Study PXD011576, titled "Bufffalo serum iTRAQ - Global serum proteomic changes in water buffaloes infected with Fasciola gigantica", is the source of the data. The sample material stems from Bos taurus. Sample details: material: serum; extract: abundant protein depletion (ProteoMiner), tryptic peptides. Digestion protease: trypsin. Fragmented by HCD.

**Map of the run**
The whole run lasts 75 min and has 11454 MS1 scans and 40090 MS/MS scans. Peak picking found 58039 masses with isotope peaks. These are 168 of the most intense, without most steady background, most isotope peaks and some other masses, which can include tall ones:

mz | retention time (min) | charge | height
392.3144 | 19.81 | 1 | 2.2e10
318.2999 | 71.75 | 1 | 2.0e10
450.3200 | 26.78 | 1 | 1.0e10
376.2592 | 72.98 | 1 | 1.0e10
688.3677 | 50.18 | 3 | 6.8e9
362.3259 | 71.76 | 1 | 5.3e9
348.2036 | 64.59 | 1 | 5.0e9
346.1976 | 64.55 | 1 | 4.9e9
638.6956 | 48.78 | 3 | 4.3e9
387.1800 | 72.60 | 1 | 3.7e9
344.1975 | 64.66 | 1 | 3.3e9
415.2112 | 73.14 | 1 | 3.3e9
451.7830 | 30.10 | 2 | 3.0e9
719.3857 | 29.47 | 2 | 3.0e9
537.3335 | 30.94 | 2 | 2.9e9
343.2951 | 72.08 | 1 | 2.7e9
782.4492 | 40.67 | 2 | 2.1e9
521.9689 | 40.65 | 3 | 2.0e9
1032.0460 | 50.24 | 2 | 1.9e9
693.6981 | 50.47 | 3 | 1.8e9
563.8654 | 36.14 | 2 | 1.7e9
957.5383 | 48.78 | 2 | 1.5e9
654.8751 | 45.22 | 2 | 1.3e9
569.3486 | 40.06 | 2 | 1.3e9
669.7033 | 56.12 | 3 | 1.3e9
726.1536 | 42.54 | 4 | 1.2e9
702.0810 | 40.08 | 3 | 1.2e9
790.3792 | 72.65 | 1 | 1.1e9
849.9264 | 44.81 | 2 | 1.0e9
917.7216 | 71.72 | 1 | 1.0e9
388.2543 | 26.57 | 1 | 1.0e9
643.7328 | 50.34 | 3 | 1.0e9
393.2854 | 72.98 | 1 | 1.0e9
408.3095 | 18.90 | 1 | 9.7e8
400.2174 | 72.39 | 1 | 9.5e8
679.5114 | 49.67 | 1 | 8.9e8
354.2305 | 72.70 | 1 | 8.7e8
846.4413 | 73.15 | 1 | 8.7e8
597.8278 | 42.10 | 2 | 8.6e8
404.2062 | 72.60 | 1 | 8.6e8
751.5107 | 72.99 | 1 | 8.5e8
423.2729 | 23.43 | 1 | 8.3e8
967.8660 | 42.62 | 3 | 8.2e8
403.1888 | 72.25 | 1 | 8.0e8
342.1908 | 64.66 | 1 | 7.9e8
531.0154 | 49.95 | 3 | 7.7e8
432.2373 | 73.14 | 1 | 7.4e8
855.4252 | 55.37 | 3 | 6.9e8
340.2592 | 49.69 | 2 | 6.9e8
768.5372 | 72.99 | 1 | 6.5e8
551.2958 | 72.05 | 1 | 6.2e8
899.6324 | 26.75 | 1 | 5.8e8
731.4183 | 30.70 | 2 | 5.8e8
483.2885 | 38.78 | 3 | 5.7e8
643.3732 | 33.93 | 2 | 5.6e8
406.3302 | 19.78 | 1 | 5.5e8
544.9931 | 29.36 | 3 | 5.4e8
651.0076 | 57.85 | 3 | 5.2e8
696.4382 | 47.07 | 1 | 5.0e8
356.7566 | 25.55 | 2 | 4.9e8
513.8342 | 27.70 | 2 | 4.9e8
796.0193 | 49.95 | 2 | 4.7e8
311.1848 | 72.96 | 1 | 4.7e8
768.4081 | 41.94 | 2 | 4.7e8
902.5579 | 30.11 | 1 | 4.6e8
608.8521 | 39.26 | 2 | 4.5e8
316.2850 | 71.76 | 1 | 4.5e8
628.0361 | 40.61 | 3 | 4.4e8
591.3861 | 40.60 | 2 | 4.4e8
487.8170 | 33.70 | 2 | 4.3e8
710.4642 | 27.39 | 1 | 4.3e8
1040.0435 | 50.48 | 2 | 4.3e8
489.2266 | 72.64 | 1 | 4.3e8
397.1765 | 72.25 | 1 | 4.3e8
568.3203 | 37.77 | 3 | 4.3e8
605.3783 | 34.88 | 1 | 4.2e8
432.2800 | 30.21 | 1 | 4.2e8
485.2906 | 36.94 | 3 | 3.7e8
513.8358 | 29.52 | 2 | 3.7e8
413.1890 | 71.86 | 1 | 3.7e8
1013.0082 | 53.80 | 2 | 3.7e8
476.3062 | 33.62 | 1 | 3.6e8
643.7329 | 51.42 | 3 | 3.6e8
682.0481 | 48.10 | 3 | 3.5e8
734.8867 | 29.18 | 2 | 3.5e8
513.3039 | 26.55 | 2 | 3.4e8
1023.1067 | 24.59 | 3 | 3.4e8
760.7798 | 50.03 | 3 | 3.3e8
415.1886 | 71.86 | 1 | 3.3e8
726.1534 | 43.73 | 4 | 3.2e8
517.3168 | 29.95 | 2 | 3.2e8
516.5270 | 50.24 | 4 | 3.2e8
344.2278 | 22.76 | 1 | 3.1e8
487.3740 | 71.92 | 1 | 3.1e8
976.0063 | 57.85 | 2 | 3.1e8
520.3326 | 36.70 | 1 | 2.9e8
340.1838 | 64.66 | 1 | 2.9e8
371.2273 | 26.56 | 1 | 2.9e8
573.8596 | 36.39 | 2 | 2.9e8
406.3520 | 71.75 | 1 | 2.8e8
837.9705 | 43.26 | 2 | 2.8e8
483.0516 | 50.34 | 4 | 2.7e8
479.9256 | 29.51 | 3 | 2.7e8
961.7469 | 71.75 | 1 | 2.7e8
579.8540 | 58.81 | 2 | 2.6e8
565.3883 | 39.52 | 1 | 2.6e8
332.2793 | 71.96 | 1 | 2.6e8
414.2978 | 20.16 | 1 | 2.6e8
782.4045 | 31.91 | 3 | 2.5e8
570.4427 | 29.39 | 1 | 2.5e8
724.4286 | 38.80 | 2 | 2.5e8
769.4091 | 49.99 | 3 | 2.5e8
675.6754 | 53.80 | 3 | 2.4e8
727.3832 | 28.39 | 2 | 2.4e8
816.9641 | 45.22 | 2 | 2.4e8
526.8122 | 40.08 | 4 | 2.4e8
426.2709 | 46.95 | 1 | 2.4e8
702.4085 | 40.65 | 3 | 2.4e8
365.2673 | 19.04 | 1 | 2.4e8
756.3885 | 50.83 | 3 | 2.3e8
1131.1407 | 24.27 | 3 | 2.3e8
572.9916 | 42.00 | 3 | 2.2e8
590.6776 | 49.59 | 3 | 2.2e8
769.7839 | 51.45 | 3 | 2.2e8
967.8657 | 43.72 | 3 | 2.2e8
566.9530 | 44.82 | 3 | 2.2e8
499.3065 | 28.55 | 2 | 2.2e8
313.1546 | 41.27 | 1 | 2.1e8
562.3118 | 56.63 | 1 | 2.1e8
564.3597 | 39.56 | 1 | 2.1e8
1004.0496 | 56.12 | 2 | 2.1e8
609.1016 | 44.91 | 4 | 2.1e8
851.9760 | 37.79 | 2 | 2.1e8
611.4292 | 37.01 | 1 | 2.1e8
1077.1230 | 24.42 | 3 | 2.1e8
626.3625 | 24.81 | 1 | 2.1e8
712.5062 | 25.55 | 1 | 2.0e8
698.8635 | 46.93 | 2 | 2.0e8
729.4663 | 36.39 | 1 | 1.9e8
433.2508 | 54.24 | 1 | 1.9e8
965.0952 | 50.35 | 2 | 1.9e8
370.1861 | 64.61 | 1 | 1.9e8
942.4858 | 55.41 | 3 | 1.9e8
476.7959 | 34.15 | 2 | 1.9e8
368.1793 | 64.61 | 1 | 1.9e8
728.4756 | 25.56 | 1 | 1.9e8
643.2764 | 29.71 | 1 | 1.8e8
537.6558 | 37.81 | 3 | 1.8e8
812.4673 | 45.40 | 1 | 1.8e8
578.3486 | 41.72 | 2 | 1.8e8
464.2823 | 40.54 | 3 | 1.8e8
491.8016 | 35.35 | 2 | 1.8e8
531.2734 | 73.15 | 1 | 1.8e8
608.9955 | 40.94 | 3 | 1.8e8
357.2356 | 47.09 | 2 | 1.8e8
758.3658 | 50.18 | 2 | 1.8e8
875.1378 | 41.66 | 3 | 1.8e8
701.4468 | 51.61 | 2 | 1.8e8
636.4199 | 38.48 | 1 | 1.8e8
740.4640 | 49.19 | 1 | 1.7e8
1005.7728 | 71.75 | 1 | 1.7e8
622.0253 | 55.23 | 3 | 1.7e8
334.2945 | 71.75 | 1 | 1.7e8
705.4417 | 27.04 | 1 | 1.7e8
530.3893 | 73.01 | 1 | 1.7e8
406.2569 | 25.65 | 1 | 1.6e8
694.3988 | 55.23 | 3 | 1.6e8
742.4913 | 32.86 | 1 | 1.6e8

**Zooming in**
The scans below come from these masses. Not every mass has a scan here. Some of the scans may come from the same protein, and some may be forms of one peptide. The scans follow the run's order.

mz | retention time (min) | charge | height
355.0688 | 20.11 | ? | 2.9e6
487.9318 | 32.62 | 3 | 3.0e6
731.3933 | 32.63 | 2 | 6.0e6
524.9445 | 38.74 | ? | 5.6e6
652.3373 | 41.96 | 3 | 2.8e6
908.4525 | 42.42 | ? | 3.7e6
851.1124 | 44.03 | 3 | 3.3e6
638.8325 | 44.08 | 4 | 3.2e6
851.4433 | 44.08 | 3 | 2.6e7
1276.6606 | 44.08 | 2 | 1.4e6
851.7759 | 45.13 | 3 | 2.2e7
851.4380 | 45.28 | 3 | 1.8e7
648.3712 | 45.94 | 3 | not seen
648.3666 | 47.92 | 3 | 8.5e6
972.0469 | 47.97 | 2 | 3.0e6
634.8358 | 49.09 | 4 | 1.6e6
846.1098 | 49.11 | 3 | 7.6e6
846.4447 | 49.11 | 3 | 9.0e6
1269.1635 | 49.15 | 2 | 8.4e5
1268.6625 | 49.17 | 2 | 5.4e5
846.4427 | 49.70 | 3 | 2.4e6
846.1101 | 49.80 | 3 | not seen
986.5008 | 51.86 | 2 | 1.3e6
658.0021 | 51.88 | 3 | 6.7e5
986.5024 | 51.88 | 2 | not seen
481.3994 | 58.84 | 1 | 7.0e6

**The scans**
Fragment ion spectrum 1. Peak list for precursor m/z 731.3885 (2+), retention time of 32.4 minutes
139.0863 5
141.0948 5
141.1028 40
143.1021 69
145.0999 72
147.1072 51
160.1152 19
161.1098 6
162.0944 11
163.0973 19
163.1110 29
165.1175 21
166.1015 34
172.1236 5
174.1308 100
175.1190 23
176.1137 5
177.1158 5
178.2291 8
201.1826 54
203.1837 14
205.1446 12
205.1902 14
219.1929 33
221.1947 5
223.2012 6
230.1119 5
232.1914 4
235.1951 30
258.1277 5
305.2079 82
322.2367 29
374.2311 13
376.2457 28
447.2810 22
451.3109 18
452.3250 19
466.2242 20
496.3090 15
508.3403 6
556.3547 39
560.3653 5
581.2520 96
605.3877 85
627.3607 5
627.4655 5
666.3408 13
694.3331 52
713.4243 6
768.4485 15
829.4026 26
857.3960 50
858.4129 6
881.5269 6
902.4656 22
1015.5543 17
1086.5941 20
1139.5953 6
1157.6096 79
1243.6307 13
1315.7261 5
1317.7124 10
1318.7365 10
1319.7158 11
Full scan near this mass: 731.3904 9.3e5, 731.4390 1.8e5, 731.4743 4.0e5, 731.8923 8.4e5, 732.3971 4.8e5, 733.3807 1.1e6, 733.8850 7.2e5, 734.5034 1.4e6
Ions assigned: y1 +K[+304.2054] = 451.31; y2 +G = 508.34; y3 +P = 605.39; y4 +Y = 768.45; y5 +L = 881.53; b1 +[+304.2054]-C[+58.0055] = 466.22; b2 +D = 581.25; b3 +L = 694.33; b4 +Y = 857.40; a3 = 666.34; a4 = 829.40; cleaved tag = 305.21
Suggested sequence: [+304.2054]-C[+58.0055]DLYPGK[+304.2054]
Assignment confidence: 0.90
Protein: Thiol proteinase inhibitor (KNG1, A0A140T8C8, Bos taurus)

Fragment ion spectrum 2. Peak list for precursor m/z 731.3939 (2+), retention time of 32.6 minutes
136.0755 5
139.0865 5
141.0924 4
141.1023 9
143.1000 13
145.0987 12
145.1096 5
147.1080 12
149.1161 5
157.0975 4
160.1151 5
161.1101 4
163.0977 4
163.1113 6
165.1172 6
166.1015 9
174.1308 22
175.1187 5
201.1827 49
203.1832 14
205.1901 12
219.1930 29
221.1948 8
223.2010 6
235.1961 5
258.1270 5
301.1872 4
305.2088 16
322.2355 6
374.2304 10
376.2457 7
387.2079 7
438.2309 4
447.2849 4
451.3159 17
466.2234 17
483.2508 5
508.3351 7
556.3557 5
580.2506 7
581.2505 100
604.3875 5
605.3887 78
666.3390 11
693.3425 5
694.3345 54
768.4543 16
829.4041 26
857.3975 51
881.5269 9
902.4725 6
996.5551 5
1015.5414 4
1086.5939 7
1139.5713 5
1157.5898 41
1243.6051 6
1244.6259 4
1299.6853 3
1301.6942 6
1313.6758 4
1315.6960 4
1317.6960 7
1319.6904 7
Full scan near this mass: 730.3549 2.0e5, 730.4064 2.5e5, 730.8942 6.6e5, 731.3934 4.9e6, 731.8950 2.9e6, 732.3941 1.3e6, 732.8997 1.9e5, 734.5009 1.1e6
The same precursor as scan 1 and at about the same time. Shared peaks include scan 1's b2, b3, b4, y1, y2, y3, y4 and y5.
Ions assigned: y1 +K[+304.2054] = 451.32; y2 +G = 508.34; y3 +P = 605.39; y4 +Y = 768.45; y5 +L = 881.53; y6 +D = 996.56; b1 +[+304.2054]-C[+58.0055] = 466.22; b2 +D = 581.25; b3 +L = 694.33; b4 +Y = 857.40; a1 = 438.23; a3 = 666.34; a4 = 829.40; Imm-Y = 136.08; cleaved tag = 305.21
Suggested sequence: [+304.2054]-C[+58.0055]DLYPGK[+304.2054]
Assignment confidence: 0.90
Protein: Thiol proteinase inhibitor (KNG1, A0A140T8C8, Bos taurus)

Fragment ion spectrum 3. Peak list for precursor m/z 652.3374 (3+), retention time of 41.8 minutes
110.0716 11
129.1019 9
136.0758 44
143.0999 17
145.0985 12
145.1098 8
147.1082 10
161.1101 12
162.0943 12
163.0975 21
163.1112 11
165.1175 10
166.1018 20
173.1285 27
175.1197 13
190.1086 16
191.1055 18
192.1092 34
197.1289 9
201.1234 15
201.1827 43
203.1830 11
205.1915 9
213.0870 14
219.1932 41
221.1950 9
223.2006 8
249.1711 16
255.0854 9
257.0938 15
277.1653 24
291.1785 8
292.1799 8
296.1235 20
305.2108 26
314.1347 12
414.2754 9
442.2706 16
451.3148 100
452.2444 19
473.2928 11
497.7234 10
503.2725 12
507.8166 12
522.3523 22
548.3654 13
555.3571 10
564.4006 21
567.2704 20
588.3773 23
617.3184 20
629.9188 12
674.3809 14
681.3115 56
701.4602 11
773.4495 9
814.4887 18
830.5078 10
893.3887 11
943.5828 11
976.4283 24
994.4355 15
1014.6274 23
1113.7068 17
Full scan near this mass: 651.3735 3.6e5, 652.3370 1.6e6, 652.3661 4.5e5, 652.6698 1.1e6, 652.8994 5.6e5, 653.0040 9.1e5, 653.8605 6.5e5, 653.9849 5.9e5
Ions assigned: y1 +K(+304.21) = 451.31; y2 +L = 564.40; y4 +YS = 814.49; b1 +(+304.21)-M(+15.99) = 452.24; b2 +D = 567.27; b3 +N = 681.31; b5 +PD = 893.39; b6 +T = 994.44; b2-CH4SO = 503.27; b3-CH4SO = 617.32; b6-H2O = 976.43; int. PDT-H2O = 296.12; int. PDT = 314.13; Imm-Y = 136.08; cleaved tag = 305.21
Suggested sequence: (+304.21)-M(+15.99)DNPDTFYSLK(+304.21)
Assignment confidence: 0.99
Protein: Thiol proteinase inhibitor (KNG1, A0A140T8C8, Bos taurus) (or a close relative)

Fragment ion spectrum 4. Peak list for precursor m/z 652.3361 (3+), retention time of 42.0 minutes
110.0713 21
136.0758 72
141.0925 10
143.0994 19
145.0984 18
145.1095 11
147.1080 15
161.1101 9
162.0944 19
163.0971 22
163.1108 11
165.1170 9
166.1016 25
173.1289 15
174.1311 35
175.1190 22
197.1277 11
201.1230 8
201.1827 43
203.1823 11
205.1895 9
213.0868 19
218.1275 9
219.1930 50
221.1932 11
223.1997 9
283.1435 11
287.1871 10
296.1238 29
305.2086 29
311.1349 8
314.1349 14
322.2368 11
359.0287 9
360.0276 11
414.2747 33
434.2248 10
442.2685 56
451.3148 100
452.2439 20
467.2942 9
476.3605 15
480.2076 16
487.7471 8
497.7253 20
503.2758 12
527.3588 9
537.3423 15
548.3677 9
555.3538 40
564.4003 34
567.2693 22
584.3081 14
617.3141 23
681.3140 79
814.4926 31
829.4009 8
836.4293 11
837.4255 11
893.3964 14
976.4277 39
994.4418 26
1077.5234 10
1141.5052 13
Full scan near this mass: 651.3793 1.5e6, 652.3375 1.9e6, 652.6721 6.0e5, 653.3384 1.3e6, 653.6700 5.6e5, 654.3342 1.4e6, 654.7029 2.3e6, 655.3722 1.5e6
The same precursor as scan 3 and at about the same time. Recurring here: that scan's b1, b2, b3, b5, b6, y1, y2 and y4.
Ions assigned: y1 +K(+304.21) = 451.31; y2 +L = 564.40; y4 +YS = 814.49; b1 +(+304.21)-M(+15.99) = 452.24; b2 +D = 567.27; b3 +N = 681.31; b5 +PD = 893.40; b6 +T = 994.44; b7 +F = 1141.51; b2-CH4SO = 503.28; b3-CH4SO = 617.31; b6-H2O = 976.43; int. PDT-H2O = 296.12; int. PDT = 314.13; Imm-Y = 136.08; cleaved tag = 305.21
Suggested sequence: (+304.21)-M(+15.99)DNPDTFYSLK(+304.21)
Assignment confidence: 0.99
Protein: Thiol proteinase inhibitor (KNG1, A0A140T8C8, Bos taurus) (or a close relative)

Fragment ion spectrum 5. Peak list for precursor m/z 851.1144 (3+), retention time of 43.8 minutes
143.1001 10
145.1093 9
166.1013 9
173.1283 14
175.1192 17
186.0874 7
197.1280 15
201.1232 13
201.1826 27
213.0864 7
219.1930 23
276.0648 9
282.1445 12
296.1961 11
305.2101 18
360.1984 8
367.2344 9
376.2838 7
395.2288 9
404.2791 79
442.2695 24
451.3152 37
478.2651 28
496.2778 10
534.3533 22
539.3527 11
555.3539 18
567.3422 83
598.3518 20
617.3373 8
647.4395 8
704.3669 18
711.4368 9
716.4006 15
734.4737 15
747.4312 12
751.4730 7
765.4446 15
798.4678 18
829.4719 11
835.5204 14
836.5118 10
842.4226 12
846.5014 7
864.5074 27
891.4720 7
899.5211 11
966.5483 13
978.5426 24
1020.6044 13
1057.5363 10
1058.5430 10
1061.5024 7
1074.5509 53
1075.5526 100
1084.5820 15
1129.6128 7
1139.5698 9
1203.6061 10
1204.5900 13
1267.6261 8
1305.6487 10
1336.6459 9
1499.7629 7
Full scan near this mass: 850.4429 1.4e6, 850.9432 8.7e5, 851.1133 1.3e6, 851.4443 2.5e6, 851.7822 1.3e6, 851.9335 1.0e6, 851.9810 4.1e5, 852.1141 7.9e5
Ions assigned: y1 +K[+304.2054] = 451.32; y2 +M[+15.9949] = 598.35; y3 +L = 711.44; y4 +S = 798.47; y5 +T = 899.52; y7 +GQ = 1084.58; b1 +[+304.2054]-V = 404.28; b2 +Y = 567.34; b4 +PT = 765.44; b5 +V = 864.51; b6 +N = 978.54; b7 +C[+58.0055] = 1139.57; b8 +Q = 1267.63; y2-CH4SO = 534.35; y3-CH4SO = 647.44; y4-CH4SO = 734.47; y5-CH4SO = 835.52; b4-H2O = 747.43; b5-H2O = 846.50; b9-H2O = 1336.65; a1 = 376.28; a2 = 539.35; a5 = 836.51; int. TV-CO = 173.13; int. GQ = 186.09; int. TV = 201.12; int. NC[+58.0055] = 276.06; cleaved tag = 305.21
Suggested sequence: [+304.2054]-VYPTVNC[+58.0055]QSLGQTSLM[+15.9949]K[+304.2054]
Assignment confidence: 0.90
Protein: Thiol proteinase inhibitor (KNG1, A0A140T8C8, Bos taurus)

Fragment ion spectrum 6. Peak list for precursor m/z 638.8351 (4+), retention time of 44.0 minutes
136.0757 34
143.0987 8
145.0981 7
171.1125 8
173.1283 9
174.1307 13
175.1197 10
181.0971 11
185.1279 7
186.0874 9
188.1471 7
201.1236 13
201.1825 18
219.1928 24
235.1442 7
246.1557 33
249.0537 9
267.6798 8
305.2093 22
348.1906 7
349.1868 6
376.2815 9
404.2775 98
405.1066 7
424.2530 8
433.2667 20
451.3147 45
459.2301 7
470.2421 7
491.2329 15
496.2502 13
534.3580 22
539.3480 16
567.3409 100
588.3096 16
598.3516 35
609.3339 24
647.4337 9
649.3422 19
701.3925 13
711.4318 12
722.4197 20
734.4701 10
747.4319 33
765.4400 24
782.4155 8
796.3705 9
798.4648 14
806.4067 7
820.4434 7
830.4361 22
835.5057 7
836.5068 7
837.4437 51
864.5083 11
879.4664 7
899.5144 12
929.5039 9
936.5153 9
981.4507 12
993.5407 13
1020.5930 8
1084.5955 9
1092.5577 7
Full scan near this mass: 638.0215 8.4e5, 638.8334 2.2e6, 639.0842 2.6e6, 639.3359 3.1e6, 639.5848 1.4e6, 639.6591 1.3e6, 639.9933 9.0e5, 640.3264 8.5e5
Ions assigned: y1 +K[+304.2054] = 451.31; y2 +M[+15.9949] = 598.35; y3 +L = 711.43; y4 +S = 798.46; y5 +T = 899.51; y7 +GQ = 1084.60; b1 +[+304.2054]-V = 404.28; b2 +Y = 567.34; b4 +PT = 765.44; b5 +V = 864.51; y3-CH4SO = 647.43; y4-CH4SO = 734.47; y7-CH4SO = 1020.59; b4-H2O = 747.43; a1 = 376.28; a2 = 539.35; int. LG = 171.11; int. TV-CO = 173.13; int. GQ = 186.09; int. TV = 201.12; int. N[+0.9840]C[+58.0055]Q = 405.11; Imm-Y = 136.08; cleaved tag = 305.21
Suggested sequence: [+304.2054]-VYPTVN[+0.9840]C[+58.0055]QSLGQTSLM[+15.9949]K[+304.2054]
Assignment confidence: 0.40
Other possibilities: [+304.2054]-VYPTVNC[+58.0055]QSLGQTSLM[+15.9949]K[+304.2054] as its M+1 isotope (0.35); [+304.2054]-VYPTVNC[+58.0055]Q[+0.9840]SLGQTSLM[+15.9949]K[+304.2054] (0.15)
Protein: Thiol proteinase inhibitor (KNG1, A0A140T8C8, Bos taurus)

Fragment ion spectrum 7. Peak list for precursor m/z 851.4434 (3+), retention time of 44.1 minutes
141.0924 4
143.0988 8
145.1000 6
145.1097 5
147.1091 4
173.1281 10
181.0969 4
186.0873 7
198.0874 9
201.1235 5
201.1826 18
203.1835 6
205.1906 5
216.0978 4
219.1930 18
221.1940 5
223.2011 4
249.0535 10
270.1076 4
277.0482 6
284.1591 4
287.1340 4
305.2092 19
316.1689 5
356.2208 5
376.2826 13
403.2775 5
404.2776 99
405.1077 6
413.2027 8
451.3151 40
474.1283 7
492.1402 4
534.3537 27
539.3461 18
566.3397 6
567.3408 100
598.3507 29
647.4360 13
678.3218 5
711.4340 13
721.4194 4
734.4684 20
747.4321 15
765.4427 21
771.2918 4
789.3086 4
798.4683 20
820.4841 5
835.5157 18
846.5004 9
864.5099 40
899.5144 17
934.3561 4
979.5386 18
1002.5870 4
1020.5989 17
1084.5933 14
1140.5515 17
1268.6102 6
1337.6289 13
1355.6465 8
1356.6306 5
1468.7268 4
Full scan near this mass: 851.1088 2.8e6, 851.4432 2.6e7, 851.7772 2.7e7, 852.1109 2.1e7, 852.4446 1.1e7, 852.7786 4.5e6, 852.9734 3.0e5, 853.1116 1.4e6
Compared with scan 5, the neutral mass is about 0.99 Da heavier. The peaks in common include that scan's b4, b5, y1, y2, y3, y4, y5 and y7. Moved by the same mass: scan 5's b6 to 979.54, b7 to 1140.55, b8 to 1268.61.
Ions assigned: y1 +K[+304.2054] = 451.32; y2 +M[+15.9949] = 598.35; y3 +L = 711.43; y3++ = 356.22; y4 +S = 798.47; y5 +T = 899.51; y7 +GQ = 1084.59; b1 +[+304.2054]-V = 404.28; b2 +Y = 567.34; b4 +PT = 765.44; b5 +V = 864.51; b6 +N[+0.9840] = 979.54; b7 +C[+58.0055] = 1140.55; b8 +Q = 1268.61; b9 +S = 1355.65; b10 +L = 1468.73; y2-CH4SO = 534.35; y3-CH4SO = 647.44; y4-CH4SO = 734.47; y5-CH4SO = 835.52; y7-CH4SO = 1020.60; b4-H2O = 747.43; b5-H2O = 846.50; b9-H2O = 1337.63; a1 = 376.28; a2 = 539.35; int. TV-CO = 173.13; int. GQ = 186.09; int. QS-H2O = 198.09; int. TV = 201.12; int. QS = 216.10; int. N[+0.9840]C[+58.0055]-CO = 249.05; int. N[+0.9840]C[+58.0055] = 277.05; int. GQT = 287.13; int. N[+0.9840]C[+58.0055]Q = 405.11; int. PTVN[+0.9840] = 413.20; int. N[+0.9840]C[+58.0055]QS = 492.14; cleaved tag = 305.21
Suggested sequence: [+304.2054]-VYPTVN[+0.9840]C[+58.0055]QSLGQTSLM[+15.9949]K[+304.2054]
Assignment confidence: 0.90
Protein: Thiol proteinase inhibitor (KNG1, A0A140T8C8, Bos taurus)

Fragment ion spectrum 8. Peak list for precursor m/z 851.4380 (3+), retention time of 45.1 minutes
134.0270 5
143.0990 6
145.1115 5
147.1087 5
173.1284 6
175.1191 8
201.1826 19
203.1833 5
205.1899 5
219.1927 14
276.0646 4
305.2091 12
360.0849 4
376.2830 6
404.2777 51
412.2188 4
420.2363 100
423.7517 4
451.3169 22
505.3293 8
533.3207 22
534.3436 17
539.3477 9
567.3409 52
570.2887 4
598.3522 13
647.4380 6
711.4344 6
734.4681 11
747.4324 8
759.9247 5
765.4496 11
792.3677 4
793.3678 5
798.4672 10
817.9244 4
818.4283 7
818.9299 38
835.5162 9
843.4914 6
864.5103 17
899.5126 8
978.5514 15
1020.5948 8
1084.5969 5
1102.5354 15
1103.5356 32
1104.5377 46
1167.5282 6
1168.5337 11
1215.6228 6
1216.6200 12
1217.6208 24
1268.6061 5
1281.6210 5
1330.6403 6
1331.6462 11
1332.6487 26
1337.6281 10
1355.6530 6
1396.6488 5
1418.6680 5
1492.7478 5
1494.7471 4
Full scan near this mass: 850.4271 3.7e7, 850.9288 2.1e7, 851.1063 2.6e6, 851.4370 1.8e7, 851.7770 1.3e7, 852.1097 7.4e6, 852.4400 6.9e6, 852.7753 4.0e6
Same precursor as scan 7. A modification may sit on another residue here, which would move the fragments between the two sites. Shared peaks include that scan's b8, b9, y1, y2, y3, y4, y5 and y7.
Ions assigned: y1 +K[+304.2054] = 451.32; y2 +M[+15.9949] = 598.35; y3 +L = 711.43; y4 +S = 798.47; y5 +T = 899.51; y7 +GQ = 1084.60; b1 +[+304.2054]-V = 404.28; b2 +Y = 567.34; b4 +PT = 765.45; b5 +V = 864.51; b6 +N = 978.55; b8 +C[+58.0055]Q[+0.9840] = 1268.61; b9 +S = 1355.65; y3-CH4SO = 647.44; y4-CH4SO = 734.47; y5-CH4SO = 835.52; y7-CH4SO = 1020.59; b4-H2O = 747.43; b9-H2O = 1337.63; a1 = 376.28; a2 = 539.35; int. PTVN = 412.22; cleaved tag = 305.21
Suggested sequence: [+304.2054]-VYPTVNC[+58.0055]Q[+0.9840]SLGQTSLM[+15.9949]K[+304.2054]
Assignment confidence: 0.90
Protein: Thiol proteinase inhibitor (KNG1, A0A140T8C8, Bos taurus)

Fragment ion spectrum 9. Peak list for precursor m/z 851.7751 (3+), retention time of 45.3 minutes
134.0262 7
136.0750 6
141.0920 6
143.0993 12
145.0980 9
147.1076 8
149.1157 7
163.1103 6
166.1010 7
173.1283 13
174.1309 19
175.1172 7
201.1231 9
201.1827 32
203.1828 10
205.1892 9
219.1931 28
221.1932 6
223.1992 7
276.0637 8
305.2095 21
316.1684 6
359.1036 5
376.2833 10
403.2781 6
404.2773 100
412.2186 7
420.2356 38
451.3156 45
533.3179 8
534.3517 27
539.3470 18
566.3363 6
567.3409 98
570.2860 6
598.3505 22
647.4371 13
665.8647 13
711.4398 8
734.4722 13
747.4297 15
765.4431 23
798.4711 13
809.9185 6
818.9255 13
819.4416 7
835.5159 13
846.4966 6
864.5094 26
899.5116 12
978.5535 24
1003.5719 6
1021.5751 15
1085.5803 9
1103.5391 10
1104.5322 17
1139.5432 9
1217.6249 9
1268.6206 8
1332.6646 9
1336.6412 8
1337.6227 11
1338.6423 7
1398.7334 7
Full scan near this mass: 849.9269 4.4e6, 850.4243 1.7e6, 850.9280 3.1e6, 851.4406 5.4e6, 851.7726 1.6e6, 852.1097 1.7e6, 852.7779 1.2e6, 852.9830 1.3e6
Ions assigned: y1 +K[+304.2054] = 451.32; y2 +M[+15.9949] = 598.35; y3 +L = 711.44; y4 +S = 798.47; y5 +T = 899.51; y7 +GQ[+0.9840] = 1085.58; b1 +[+304.2054]-V = 404.28; b2 +Y = 567.34; b4 +PT = 765.44; b5 +V = 864.51; b6 +N = 978.55; y2-CH4SO = 534.35; y3-CH4SO = 647.44; y4-CH4SO = 734.47; y5-CH4SO = 835.52; y7-CH4SO = 1021.58; b4-H2O = 747.43; b5-H2O = 846.50; b9-H2O = 1336.64; b9-NH3 = 1337.62; a1 = 376.28; a2 = 539.35; int. TV-CO = 173.13; int. TV = 201.12; int. NC[+58.0055] = 276.06; int. PTVN = 412.22; Imm-Y = 136.08; cleaved tag = 305.21
Suggested sequence: [+304.2054]-VYPTVNC[+58.0055]QSLGQ[+0.9840]TSLM[+15.9949]K[+304.2054] as its M+1 isotope
Assignment confidence: 0.75
Other possibilities: [+304.2054]-VYPTVNC[+58.0055]Q[+0.9840]SLGQTSLM[+15.9949]K[+304.2054] as its M+1 isotope (0.10)
Protein: Thiol proteinase inhibitor (KNG1, A0A140T8C8, Bos taurus)

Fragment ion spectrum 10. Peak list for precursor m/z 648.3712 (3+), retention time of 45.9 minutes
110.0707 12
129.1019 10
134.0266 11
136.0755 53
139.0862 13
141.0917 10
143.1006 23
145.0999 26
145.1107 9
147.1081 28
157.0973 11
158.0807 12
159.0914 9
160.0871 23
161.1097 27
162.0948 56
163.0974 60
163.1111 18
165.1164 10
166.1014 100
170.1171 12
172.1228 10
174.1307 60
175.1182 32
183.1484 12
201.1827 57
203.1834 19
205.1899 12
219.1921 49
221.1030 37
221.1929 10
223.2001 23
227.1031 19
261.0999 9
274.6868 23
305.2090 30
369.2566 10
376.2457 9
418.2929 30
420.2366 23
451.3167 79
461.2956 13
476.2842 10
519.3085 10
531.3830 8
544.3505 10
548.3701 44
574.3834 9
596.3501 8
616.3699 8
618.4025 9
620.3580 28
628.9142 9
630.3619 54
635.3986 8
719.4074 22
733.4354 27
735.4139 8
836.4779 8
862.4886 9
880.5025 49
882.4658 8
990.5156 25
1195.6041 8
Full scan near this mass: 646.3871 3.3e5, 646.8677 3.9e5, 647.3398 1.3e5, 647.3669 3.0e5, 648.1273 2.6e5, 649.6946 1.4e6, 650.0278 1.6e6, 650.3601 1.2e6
Ions assigned: y1 +K(+304.21) = 451.32; y2 +P = 548.37; y2++ = 274.69; y3 +S = 635.40; b1 +(+304.21)-L = 418.29; b2 +I = 531.38; b3 +S = 618.40; b4 +D = 733.44; b5 +F = 880.50; y4-NH3 = 719.41; b5-H2O = 862.49; cleaved tag = 305.21
Suggested sequence: (+304.21)-LISDFPETTSPK(+304.21)
Assignment confidence: 0.99
Protein: Thiol proteinase inhibitor (KNG1, A0A140T8C8, Bos taurus) (or a close relative)

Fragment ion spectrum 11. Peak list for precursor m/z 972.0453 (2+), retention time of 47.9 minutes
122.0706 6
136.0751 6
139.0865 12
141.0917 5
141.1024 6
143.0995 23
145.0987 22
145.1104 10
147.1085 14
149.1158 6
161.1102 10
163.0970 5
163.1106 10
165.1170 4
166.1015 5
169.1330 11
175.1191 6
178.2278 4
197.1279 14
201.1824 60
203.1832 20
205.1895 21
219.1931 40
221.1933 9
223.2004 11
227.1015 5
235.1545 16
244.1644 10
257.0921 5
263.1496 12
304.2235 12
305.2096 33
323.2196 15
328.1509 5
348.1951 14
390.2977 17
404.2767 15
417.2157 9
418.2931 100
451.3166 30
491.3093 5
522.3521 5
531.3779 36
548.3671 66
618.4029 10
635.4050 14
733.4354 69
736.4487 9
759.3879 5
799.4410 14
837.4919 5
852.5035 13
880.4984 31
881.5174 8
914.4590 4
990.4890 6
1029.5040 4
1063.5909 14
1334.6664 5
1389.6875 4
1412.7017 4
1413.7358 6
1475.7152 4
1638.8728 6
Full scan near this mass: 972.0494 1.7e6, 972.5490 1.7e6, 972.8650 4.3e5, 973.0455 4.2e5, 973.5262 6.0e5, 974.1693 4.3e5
Same neutral mass as scan 10, in a different charge state, but 2 min later. Recurring here: that scan's b1, b2, b3, b4, b5, y1, y2 and y3.
Ions assigned: y1 +K(+304.21) = 451.32; y2 +P = 548.37; y3 +S = 635.41; y4 +T = 736.45; y5 +T = 837.49; y7 +PE = 1063.59; y10 +SDF = 1412.70; b1 +(+304.21)-L = 418.29; b2 +I = 531.38; b3 +S = 618.40; b4 +D = 733.44; b5 +F = 880.50; a1 = 390.30; a5 = 852.50; int. PE = 227.10; int. PET = 328.15; cleaved tag = 305.21
Suggested sequence: (+304.21)-LISDFPETTSPK(+304.21)
Assignment confidence: 0.99
Protein: Thiol proteinase inhibitor (KNG1, A0A140T8C8, Bos taurus) (or a close relative)

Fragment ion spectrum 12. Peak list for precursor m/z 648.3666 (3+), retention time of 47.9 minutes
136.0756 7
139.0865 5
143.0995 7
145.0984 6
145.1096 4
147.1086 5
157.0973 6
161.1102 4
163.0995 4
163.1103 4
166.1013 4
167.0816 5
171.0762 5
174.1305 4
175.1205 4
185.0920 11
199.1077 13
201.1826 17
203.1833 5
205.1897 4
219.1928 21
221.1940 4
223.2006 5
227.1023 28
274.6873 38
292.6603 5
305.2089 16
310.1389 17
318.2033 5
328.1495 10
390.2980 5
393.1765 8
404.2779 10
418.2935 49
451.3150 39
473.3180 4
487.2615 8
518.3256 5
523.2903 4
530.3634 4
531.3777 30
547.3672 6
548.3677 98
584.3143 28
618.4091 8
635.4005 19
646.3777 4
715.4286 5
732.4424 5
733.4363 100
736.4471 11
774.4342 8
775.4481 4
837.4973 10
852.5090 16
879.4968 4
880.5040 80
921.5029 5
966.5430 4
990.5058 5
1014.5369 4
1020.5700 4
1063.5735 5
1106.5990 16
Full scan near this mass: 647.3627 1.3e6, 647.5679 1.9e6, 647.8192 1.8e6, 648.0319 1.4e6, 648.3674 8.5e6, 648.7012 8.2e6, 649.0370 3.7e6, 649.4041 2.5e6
Same neutral mass as scan 11, at another charge and at about the same time. Recurring here: scan 11's b3, b4, b5, y1, y2, y3, y4 and y5.
Ions assigned: y1 +K(+304.21) = 451.32; y2 +P = 548.37; y2++ = 274.69; y3 +S = 635.40; y3++ = 318.20; y4 +T = 736.45; y5 +T = 837.50; y6 +E = 966.54; b1 +(+304.21)-L = 418.29; b2 +I = 531.38; b3 +S = 618.41; b4 +D = 733.44; b5 +F = 880.50; b7 +PE = 1106.60; y7-H2O++ = 523.29; b4-H2O = 715.43; a1 = 390.30; a5 = 852.51; int. SP-CO = 157.10; int. SP-H2O = 167.08; int. SP = 185.09; int. PE-CO = 199.11; int. PE = 227.10; int. PET-H2O = 310.14; int. PET = 328.15; cleaved tag = 305.21
Suggested sequence: (+304.21)-LISDFPETTSPK(+304.21)
Assignment confidence: 0.99
Protein: Thiol proteinase inhibitor (KNG1, A0A140T8C8, Bos taurus) (or a close relative)

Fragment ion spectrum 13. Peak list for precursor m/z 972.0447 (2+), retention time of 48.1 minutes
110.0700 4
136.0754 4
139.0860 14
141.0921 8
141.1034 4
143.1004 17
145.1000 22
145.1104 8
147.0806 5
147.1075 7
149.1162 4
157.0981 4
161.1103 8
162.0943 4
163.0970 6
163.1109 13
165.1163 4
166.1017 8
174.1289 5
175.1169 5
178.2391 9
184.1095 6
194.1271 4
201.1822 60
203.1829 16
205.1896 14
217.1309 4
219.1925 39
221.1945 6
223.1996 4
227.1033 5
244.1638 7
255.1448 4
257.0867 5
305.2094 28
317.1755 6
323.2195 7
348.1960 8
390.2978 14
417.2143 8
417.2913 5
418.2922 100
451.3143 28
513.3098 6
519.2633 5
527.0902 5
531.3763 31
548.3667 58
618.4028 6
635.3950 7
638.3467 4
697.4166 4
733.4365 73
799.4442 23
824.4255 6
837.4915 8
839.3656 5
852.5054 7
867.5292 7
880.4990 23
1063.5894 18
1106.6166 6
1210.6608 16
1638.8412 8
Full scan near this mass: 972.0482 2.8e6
The same precursor as scan 11 and at about the same time. Recurring here: scan 11's b3, b4, b5, y1, y2, y3, y5 and y7.
Ions assigned: y1 +K(+304.21) = 451.31; y2 +P = 548.37; y3 +S = 635.40; y5 +TT = 837.49; y7 +PE = 1063.59; y8 +F = 1210.66; b1 +(+304.21)-L = 418.29; b2 +I = 531.38; b3 +S = 618.40; b4 +D = 733.44; b5 +F = 880.50; b7 +PE = 1106.62; a1 = 390.30; a5 = 852.51; cleaved tag = 305.21
Suggested sequence: (+304.21)-LISDFPETTSPK(+304.21)
Assignment confidence: 0.99
Protein: Thiol proteinase inhibitor (KNG1, A0A140T8C8, Bos taurus) (or a close relative)

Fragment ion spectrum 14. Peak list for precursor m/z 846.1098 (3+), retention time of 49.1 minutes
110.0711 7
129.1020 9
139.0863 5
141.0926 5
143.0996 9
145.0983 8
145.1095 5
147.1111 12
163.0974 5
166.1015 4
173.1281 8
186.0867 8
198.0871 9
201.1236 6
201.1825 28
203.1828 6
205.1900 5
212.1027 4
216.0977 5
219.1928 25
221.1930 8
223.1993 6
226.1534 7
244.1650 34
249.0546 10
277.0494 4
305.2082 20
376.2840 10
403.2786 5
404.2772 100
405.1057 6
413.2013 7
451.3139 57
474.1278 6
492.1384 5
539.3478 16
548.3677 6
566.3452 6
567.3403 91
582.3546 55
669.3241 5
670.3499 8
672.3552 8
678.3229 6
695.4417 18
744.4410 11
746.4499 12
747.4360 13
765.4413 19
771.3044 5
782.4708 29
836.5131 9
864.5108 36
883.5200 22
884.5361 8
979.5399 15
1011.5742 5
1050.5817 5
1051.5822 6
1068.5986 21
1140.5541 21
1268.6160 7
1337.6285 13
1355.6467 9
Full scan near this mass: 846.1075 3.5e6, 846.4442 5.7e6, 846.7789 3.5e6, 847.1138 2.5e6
Relative to scan 8, the neutral mass is about 15.98 Da lighter. The peaks in common include scan 8's b1, b2, b4, b5, b8, b9 and y1. Shifted by that mass: that scan's y2 to 582.35, y3 to 695.44, y4 to 782.47, y5 to 883.52, y7 to 1068.60.
Ions assigned: y1 +K[+304.2054] = 451.31; y2 +M = 582.35; y3 +L = 695.44; y4 +S = 782.47; y5 +T = 883.52; y6 +Q = 1011.57; y7 +G = 1068.60; b1 +[+304.2054]-V = 404.28; b2 +Y = 567.34; b4 +PT = 765.44; b5 +V = 864.51; b6 +N[+0.9840] = 979.54; b7 +C[+58.0055] = 1140.55; b8 +Q = 1268.62; b9 +S = 1355.65; y7-H2O = 1050.58; y7-NH3 = 1051.58; b4-H2O = 747.44; b9-H2O = 1337.63; a1 = 376.28; a2 = 539.35; a5 = 836.51; int. TV-CO = 173.13; int. GQ = 186.09; int. QS-H2O = 198.09; int. TV = 201.12; int. QS = 216.10; int. N[+0.9840]C[+58.0055]-CO = 249.05; int. N[+0.9840]C[+58.0055] = 277.05; int. N[+0.9840]C[+58.0055]Q = 405.11; int. PTVN[+0.9840] = 413.20; int. N[+0.9840]C[+58.0055]QS = 492.14
Suggested sequence: [+304.2054]-VYPTVN[+0.9840]C[+58.0055]QSLGQTSLMK[+304.2054]
Assignment confidence: 0.90
Protein: Thiol proteinase inhibitor (KNG1, A0A140T8C8, Bos taurus)

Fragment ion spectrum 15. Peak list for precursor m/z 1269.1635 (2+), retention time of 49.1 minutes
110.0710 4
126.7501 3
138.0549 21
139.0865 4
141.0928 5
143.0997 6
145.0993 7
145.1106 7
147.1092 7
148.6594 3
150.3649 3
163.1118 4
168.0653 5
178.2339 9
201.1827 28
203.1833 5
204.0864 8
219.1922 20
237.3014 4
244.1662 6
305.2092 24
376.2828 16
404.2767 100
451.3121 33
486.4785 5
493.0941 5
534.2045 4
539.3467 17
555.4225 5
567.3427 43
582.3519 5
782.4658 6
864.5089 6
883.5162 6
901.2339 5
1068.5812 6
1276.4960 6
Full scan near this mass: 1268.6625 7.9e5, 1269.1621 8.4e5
Ions assigned: y1 +K[+304.2054] = 451.31; y2 +M = 582.35; y4 +SL = 782.47; y5 +T = 883.52; y7 +GQ = 1068.58; b1 +[+304.2054]-V = 404.28; b2 +Y = 567.34; b5 +PTV = 864.51; a1 = 376.28; a2 = 539.35; cleaved tag = 305.21
Suggested sequence: [+304.2054]-VYPTVN[+0.9840]C[+58.0055]QSLGQTSLMK[+304.2054] as its M+1 isotope
Assignment confidence: 0.40
Other possibilities: [+304.2054]-VYPTVNC[+58.0055]Q[+0.9840]SLGQTSLMK[+304.2054] as its M+1 isotope (0.25); [+304.2054]-VYPTVNC[+58.0055]QSLGQTSLMK[+304.2054] as its M+2 isotope (0.15)
Protein: Thiol proteinase inhibitor (KNG1, A0A140T8C8, Bos taurus), if the peptide is right

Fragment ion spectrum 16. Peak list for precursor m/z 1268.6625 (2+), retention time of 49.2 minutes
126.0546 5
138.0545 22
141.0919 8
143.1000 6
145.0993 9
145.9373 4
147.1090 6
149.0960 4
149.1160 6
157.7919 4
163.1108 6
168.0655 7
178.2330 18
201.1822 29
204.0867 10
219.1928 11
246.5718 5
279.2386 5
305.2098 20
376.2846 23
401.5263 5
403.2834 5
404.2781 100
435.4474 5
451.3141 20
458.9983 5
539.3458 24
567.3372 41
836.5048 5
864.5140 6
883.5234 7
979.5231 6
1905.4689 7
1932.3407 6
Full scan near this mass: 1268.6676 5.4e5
The same neutral mass as scan 14, at another charge and at about the same time. Recurring here: that scan's b1, b2, b5, b6, y1 and y5.
Ions assigned: y1 +K[+304.2054] = 451.31; y5 = 883.52; b1 +[+304.2054]-V = 404.28; b2 +Y = 567.34; b5 +PTV = 864.51; b6 +N[+0.9840] = 979.52; a1 = 376.28; a2 = 539.35; cleaved tag = 305.21
Suggested sequence: [+304.2054]-VYPTVN[+0.9840]C[+58.0055]QSLGQTSLMK[+304.2054]
Assignment confidence: 0.60
Protein: Thiol proteinase inhibitor (KNG1, A0A140T8C8, Bos taurus), if the peptide is right

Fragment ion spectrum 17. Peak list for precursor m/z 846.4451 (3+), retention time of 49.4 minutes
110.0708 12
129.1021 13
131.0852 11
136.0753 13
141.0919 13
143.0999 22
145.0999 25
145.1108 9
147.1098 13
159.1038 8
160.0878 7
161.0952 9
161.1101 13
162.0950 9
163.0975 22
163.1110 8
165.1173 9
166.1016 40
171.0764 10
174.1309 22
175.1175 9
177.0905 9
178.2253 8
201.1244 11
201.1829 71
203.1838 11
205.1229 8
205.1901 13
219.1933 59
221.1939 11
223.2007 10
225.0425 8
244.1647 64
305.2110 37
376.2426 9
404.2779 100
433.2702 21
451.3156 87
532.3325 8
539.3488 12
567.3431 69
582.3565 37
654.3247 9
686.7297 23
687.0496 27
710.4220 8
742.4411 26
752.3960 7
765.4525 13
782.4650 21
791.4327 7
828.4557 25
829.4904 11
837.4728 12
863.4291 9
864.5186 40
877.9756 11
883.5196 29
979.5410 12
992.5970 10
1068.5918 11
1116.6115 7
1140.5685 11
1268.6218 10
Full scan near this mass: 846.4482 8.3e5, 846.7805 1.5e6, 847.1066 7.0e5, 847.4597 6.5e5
Ions assigned: y1 +K[+304.2054] = 451.32; y2 +M = 582.36; y4 +SL = 782.47; y5 +T = 883.52; y7 +GQ = 1068.59; b1 +[+304.2054]-V = 404.28; b2 +Y = 567.34; b4 +PT = 765.45; b5 +V = 864.52; b6 +N[+0.9840] = 979.54; b7 +C[+58.0055] = 1140.57; b8 +Q = 1268.62; a2 = 539.35; Imm-Y = 136.08; cleaved tag = 305.21
Suggested sequence: [+304.2054]-VYPTVN[+0.9840]C[+58.0055]QSLGQTSLMK[+304.2054] as its M+1 isotope
Assignment confidence: 0.85
Protein: Thiol proteinase inhibitor (KNG1, A0A140T8C8, Bos taurus)

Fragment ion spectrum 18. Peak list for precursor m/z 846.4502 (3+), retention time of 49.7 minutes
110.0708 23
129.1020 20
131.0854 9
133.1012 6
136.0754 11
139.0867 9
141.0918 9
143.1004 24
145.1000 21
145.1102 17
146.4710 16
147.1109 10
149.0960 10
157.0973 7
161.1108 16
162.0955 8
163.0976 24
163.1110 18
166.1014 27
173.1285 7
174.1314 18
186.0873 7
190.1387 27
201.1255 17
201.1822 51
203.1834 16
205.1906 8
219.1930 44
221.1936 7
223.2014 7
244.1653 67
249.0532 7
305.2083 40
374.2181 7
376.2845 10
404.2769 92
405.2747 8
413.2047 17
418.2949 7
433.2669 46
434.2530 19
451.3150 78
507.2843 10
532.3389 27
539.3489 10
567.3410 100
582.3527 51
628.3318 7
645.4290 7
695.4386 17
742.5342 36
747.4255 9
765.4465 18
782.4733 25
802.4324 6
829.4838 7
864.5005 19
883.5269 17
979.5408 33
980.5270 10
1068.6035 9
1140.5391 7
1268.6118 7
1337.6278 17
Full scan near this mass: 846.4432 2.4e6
Ions assigned: y1 +K[+304.2054] = 451.32; y2 +M = 582.35; y3 +L = 695.44; y4 +S = 782.47; y5 +T = 883.53; y7 +GQ = 1068.60; b1 +[+304.2054]-V = 404.28; b2 +Y = 567.34; b4 +PT = 765.45; b5 +V = 864.50; b6 +N[+0.9840] = 979.54; b7 +C[+58.0055] = 1140.54; b8 +Q = 1268.61; y5-H2O++ = 433.27; b4-H2O = 747.43; b9-H2O = 1337.63; a1 = 376.28; a2 = 539.35; int. GQ = 186.09; Imm-Y = 136.08; cleaved tag = 305.21
Suggested sequence: [+304.2054]-VYPTVN[+0.9840]C[+58.0055]QSLGQTSLMK[+304.2054] as its M+1 isotope
Assignment confidence: 0.90
Protein: Thiol proteinase inhibitor (KNG1, A0A140T8C8, Bos taurus)

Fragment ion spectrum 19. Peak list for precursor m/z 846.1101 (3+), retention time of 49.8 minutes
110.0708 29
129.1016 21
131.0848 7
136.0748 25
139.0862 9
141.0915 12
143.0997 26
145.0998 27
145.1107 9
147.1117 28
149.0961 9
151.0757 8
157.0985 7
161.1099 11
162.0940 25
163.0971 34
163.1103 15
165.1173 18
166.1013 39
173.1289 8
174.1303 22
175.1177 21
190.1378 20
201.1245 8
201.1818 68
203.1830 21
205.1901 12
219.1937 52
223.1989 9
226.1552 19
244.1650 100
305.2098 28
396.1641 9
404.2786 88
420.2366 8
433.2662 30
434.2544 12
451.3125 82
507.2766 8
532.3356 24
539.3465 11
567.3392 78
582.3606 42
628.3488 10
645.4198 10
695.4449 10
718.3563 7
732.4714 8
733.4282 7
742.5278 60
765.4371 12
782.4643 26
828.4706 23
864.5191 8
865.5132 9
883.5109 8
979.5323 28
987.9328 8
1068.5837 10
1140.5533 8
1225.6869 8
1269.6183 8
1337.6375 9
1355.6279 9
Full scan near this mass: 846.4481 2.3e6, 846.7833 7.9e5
Same precursor as scan 14. Recurring here: scan 14's b7, b9, y1, y2, y3, y4, y5 and y7.
Ions assigned: y1 +K[+304.2054] = 451.31; y2 +M = 582.36; y3 +L = 695.44; y4 +S = 782.46; y5 +T = 883.51; y7 +GQ = 1068.58; b1 +[+304.2054]-V = 404.28; b2 +Y = 567.34; b4 +PT = 765.44; b5 +V = 864.52; b6 +N[+0.9840] = 979.53; b7 +C[+58.0055] = 1140.55; b9 +QS = 1355.63; y5-H2O = 865.51; y5-H2O++ = 433.27; b9-H2O = 1337.64; a2 = 539.35; Imm-Y = 136.07; cleaved tag = 305.21
Suggested sequence: [+304.2054]-VYPTVN[+0.9840]C[+58.0055]QSLGQTSLMK[+304.2054]
Assignment confidence: 0.90
Protein: Thiol proteinase inhibitor (KNG1, A0A140T8C8, Bos taurus)

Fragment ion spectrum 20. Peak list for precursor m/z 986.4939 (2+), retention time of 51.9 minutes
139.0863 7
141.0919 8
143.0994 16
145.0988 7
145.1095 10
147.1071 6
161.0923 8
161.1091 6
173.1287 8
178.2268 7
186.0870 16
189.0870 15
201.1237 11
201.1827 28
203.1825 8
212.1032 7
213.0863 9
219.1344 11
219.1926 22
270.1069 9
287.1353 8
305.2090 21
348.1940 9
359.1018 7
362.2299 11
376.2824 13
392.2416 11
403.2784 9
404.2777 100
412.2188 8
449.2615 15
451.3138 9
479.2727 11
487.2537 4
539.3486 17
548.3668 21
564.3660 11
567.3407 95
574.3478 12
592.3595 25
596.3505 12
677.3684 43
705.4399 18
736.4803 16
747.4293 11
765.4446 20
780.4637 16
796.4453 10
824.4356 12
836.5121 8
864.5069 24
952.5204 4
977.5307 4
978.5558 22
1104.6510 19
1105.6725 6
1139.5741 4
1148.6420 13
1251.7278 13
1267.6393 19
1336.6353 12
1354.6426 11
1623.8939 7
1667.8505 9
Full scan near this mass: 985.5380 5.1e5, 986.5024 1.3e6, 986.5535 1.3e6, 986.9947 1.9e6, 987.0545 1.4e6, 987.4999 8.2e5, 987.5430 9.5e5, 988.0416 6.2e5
Against scan 14, the neutral mass is about 564.33 Da lighter. The peaks in common include that scan's b1, b2, b4 and b5.
Ions assigned: y2 +SL = 219.13; b1 +[+304.2054]-V = 404.28; b2 +Y = 567.34; b4 +PT = 765.44; b5 +V = 864.51; b6 +N = 978.56; b7 +C[+58.0055] = 1139.57; b8 +Q = 1267.64; b9 +S = 1354.64; y2-H2O = 201.12; y5-H2O = 487.25; b4-H2O = 747.43; b9-H2O = 1336.64; a1 = 376.28; a2 = 539.35; a5 = 836.51; int. GQT = 287.14; int. PTVN = 412.22
Suggested sequence: [+304.2054]-VYPTVNC[+58.0055]QSLGQTSL
Assignment confidence: 0.85
Protein: Thiol proteinase inhibitor (KNG1, A0A140T8C8, Bos taurus)

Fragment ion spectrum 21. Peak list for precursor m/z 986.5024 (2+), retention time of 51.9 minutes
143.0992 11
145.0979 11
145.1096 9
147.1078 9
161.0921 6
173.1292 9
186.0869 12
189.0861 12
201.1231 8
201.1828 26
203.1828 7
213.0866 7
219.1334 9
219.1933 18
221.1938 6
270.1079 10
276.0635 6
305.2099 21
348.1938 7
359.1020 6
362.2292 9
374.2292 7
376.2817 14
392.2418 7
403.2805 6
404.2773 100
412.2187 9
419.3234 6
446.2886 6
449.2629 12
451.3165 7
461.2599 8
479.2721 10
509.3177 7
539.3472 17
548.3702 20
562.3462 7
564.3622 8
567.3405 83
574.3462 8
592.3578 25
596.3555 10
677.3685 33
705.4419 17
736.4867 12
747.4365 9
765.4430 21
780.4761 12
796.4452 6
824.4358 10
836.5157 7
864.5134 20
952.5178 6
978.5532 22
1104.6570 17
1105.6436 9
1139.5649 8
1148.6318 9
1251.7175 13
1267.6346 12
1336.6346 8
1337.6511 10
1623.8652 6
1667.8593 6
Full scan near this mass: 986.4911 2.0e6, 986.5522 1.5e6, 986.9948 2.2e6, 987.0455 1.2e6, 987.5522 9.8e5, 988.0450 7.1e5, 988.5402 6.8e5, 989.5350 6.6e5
Same precursor as scan 20 and at about the same time. The peaks in common include that scan's b1, b2, b4, b5, b6, b7, b8 and y2.
Ions assigned: y2 +SL = 219.13; b1 +[+304.2054]-V = 404.28; b2 +Y = 567.34; b4 +PT = 765.44; b5 +V = 864.51; b6 +N = 978.55; b7 +C[+58.0055] = 1139.56; b8 +Q = 1267.63; y2-H2O = 201.12; b4-H2O = 747.44; b9-H2O = 1336.63; b9-NH3 = 1337.65; a1 = 376.28; a2 = 539.35; a5 = 836.52; int. PTVN = 412.22; cleaved tag = 305.21
Suggested sequence: [+304.2054]-VYPTVNC[+58.0055]QSLGQTSL
Assignment confidence: 0.90
Protein: Thiol proteinase inhibitor (KNG1, A0A140T8C8, Bos taurus)

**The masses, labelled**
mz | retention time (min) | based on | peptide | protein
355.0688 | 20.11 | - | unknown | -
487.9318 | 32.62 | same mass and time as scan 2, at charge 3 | [+304.2054]-C[+58.0055]DLYPGK[+304.2054] | KNG1
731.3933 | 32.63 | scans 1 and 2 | [+304.2054]-C[+58.0055]DLYPGK[+304.2054] | KNG1
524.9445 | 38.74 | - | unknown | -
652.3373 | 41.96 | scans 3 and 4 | (+304.21)-M(+15.99)DNPDTFYSLK(+304.21) | KNG1 (or a close relative)
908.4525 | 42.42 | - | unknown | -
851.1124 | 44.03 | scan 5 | [+304.2054]-VYPTVNC[+58.0055]QSLGQTSLM[+15.9949]K[+304.2054] | KNG1
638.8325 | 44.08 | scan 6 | [+304.2054]-VYPTVN[+0.9840]C[+58.0055]QSLGQTSLM[+15.9949]K[+304.2054] (uncertain) | KNG1
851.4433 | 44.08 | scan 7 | [+304.2054]-VYPTVN[+0.9840]C[+58.0055]QSLGQTSLM[+15.9949]K[+304.2054] | KNG1
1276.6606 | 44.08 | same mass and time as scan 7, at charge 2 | [+304.2054]-VYPTVN[+0.9840]C[+58.0055]QSLGQTSLM[+15.9949]K[+304.2054] | KNG1
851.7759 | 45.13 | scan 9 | [+304.2054]-VYPTVNC[+58.0055]QSLGQ[+0.9840]TSLM[+15.9949]K[+304.2054] as its M+1 isotope (uncertain) | KNG1
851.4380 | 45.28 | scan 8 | [+304.2054]-VYPTVNC[+58.0055]Q[+0.9840]SLGQTSLM[+15.9949]K[+304.2054] | KNG1
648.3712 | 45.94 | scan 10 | (+304.21)-LISDFPETTSPK(+304.21) | KNG1 (or a close relative)
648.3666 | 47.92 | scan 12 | (+304.21)-LISDFPETTSPK(+304.21) | KNG1 (or a close relative)
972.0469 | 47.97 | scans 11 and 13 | (+304.21)-LISDFPETTSPK(+304.21) | KNG1 (or a close relative)
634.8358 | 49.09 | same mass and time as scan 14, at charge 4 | [+304.2054]-VYPTVN[+0.9840]C[+58.0055]QSLGQTSLMK[+304.2054] | KNG1
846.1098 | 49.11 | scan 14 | [+304.2054]-VYPTVN[+0.9840]C[+58.0055]QSLGQTSLMK[+304.2054] | KNG1
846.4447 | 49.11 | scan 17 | [+304.2054]-VYPTVN[+0.9840]C[+58.0055]QSLGQTSLMK[+304.2054] as its M+1 isotope | KNG1
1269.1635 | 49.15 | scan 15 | [+304.2054]-VYPTVN[+0.9840]C[+58.0055]QSLGQTSLMK[+304.2054] as its M+1 isotope (only a guess) | KNG1, if the peptide is right
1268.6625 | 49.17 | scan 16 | [+304.2054]-VYPTVN[+0.9840]C[+58.0055]QSLGQTSLMK[+304.2054] (uncertain) | KNG1, if the peptide is right
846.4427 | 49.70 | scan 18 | [+304.2054]-VYPTVN[+0.9840]C[+58.0055]QSLGQTSLMK[+304.2054] as its M+1 isotope | KNG1
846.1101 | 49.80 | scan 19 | [+304.2054]-VYPTVN[+0.9840]C[+58.0055]QSLGQTSLMK[+304.2054] | KNG1
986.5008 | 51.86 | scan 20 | [+304.2054]-VYPTVNC[+58.0055]QSLGQTSL | KNG1
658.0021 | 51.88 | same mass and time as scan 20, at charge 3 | [+304.2054]-VYPTVNC[+58.0055]QSLGQTSL | KNG1
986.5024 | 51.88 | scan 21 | [+304.2054]-VYPTVNC[+58.0055]QSLGQTSL | KNG1
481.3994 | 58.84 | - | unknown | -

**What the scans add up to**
- Scans 1, 2, 3, 4, 5, 6, 7, 8, 9, 10, 11, 12, 13, 14, 17, 18, 19, 20 and 21: 5 peptides of Thiol proteinase inhibitor (KNG1, A0A140T8C8, Bos taurus). These scans cover residues 64-74, 247-253, 356-372 and 572-583 of its 614 residues. 2 of the peptides could also come from a close relative. Scans 15 and 16 may belong here too.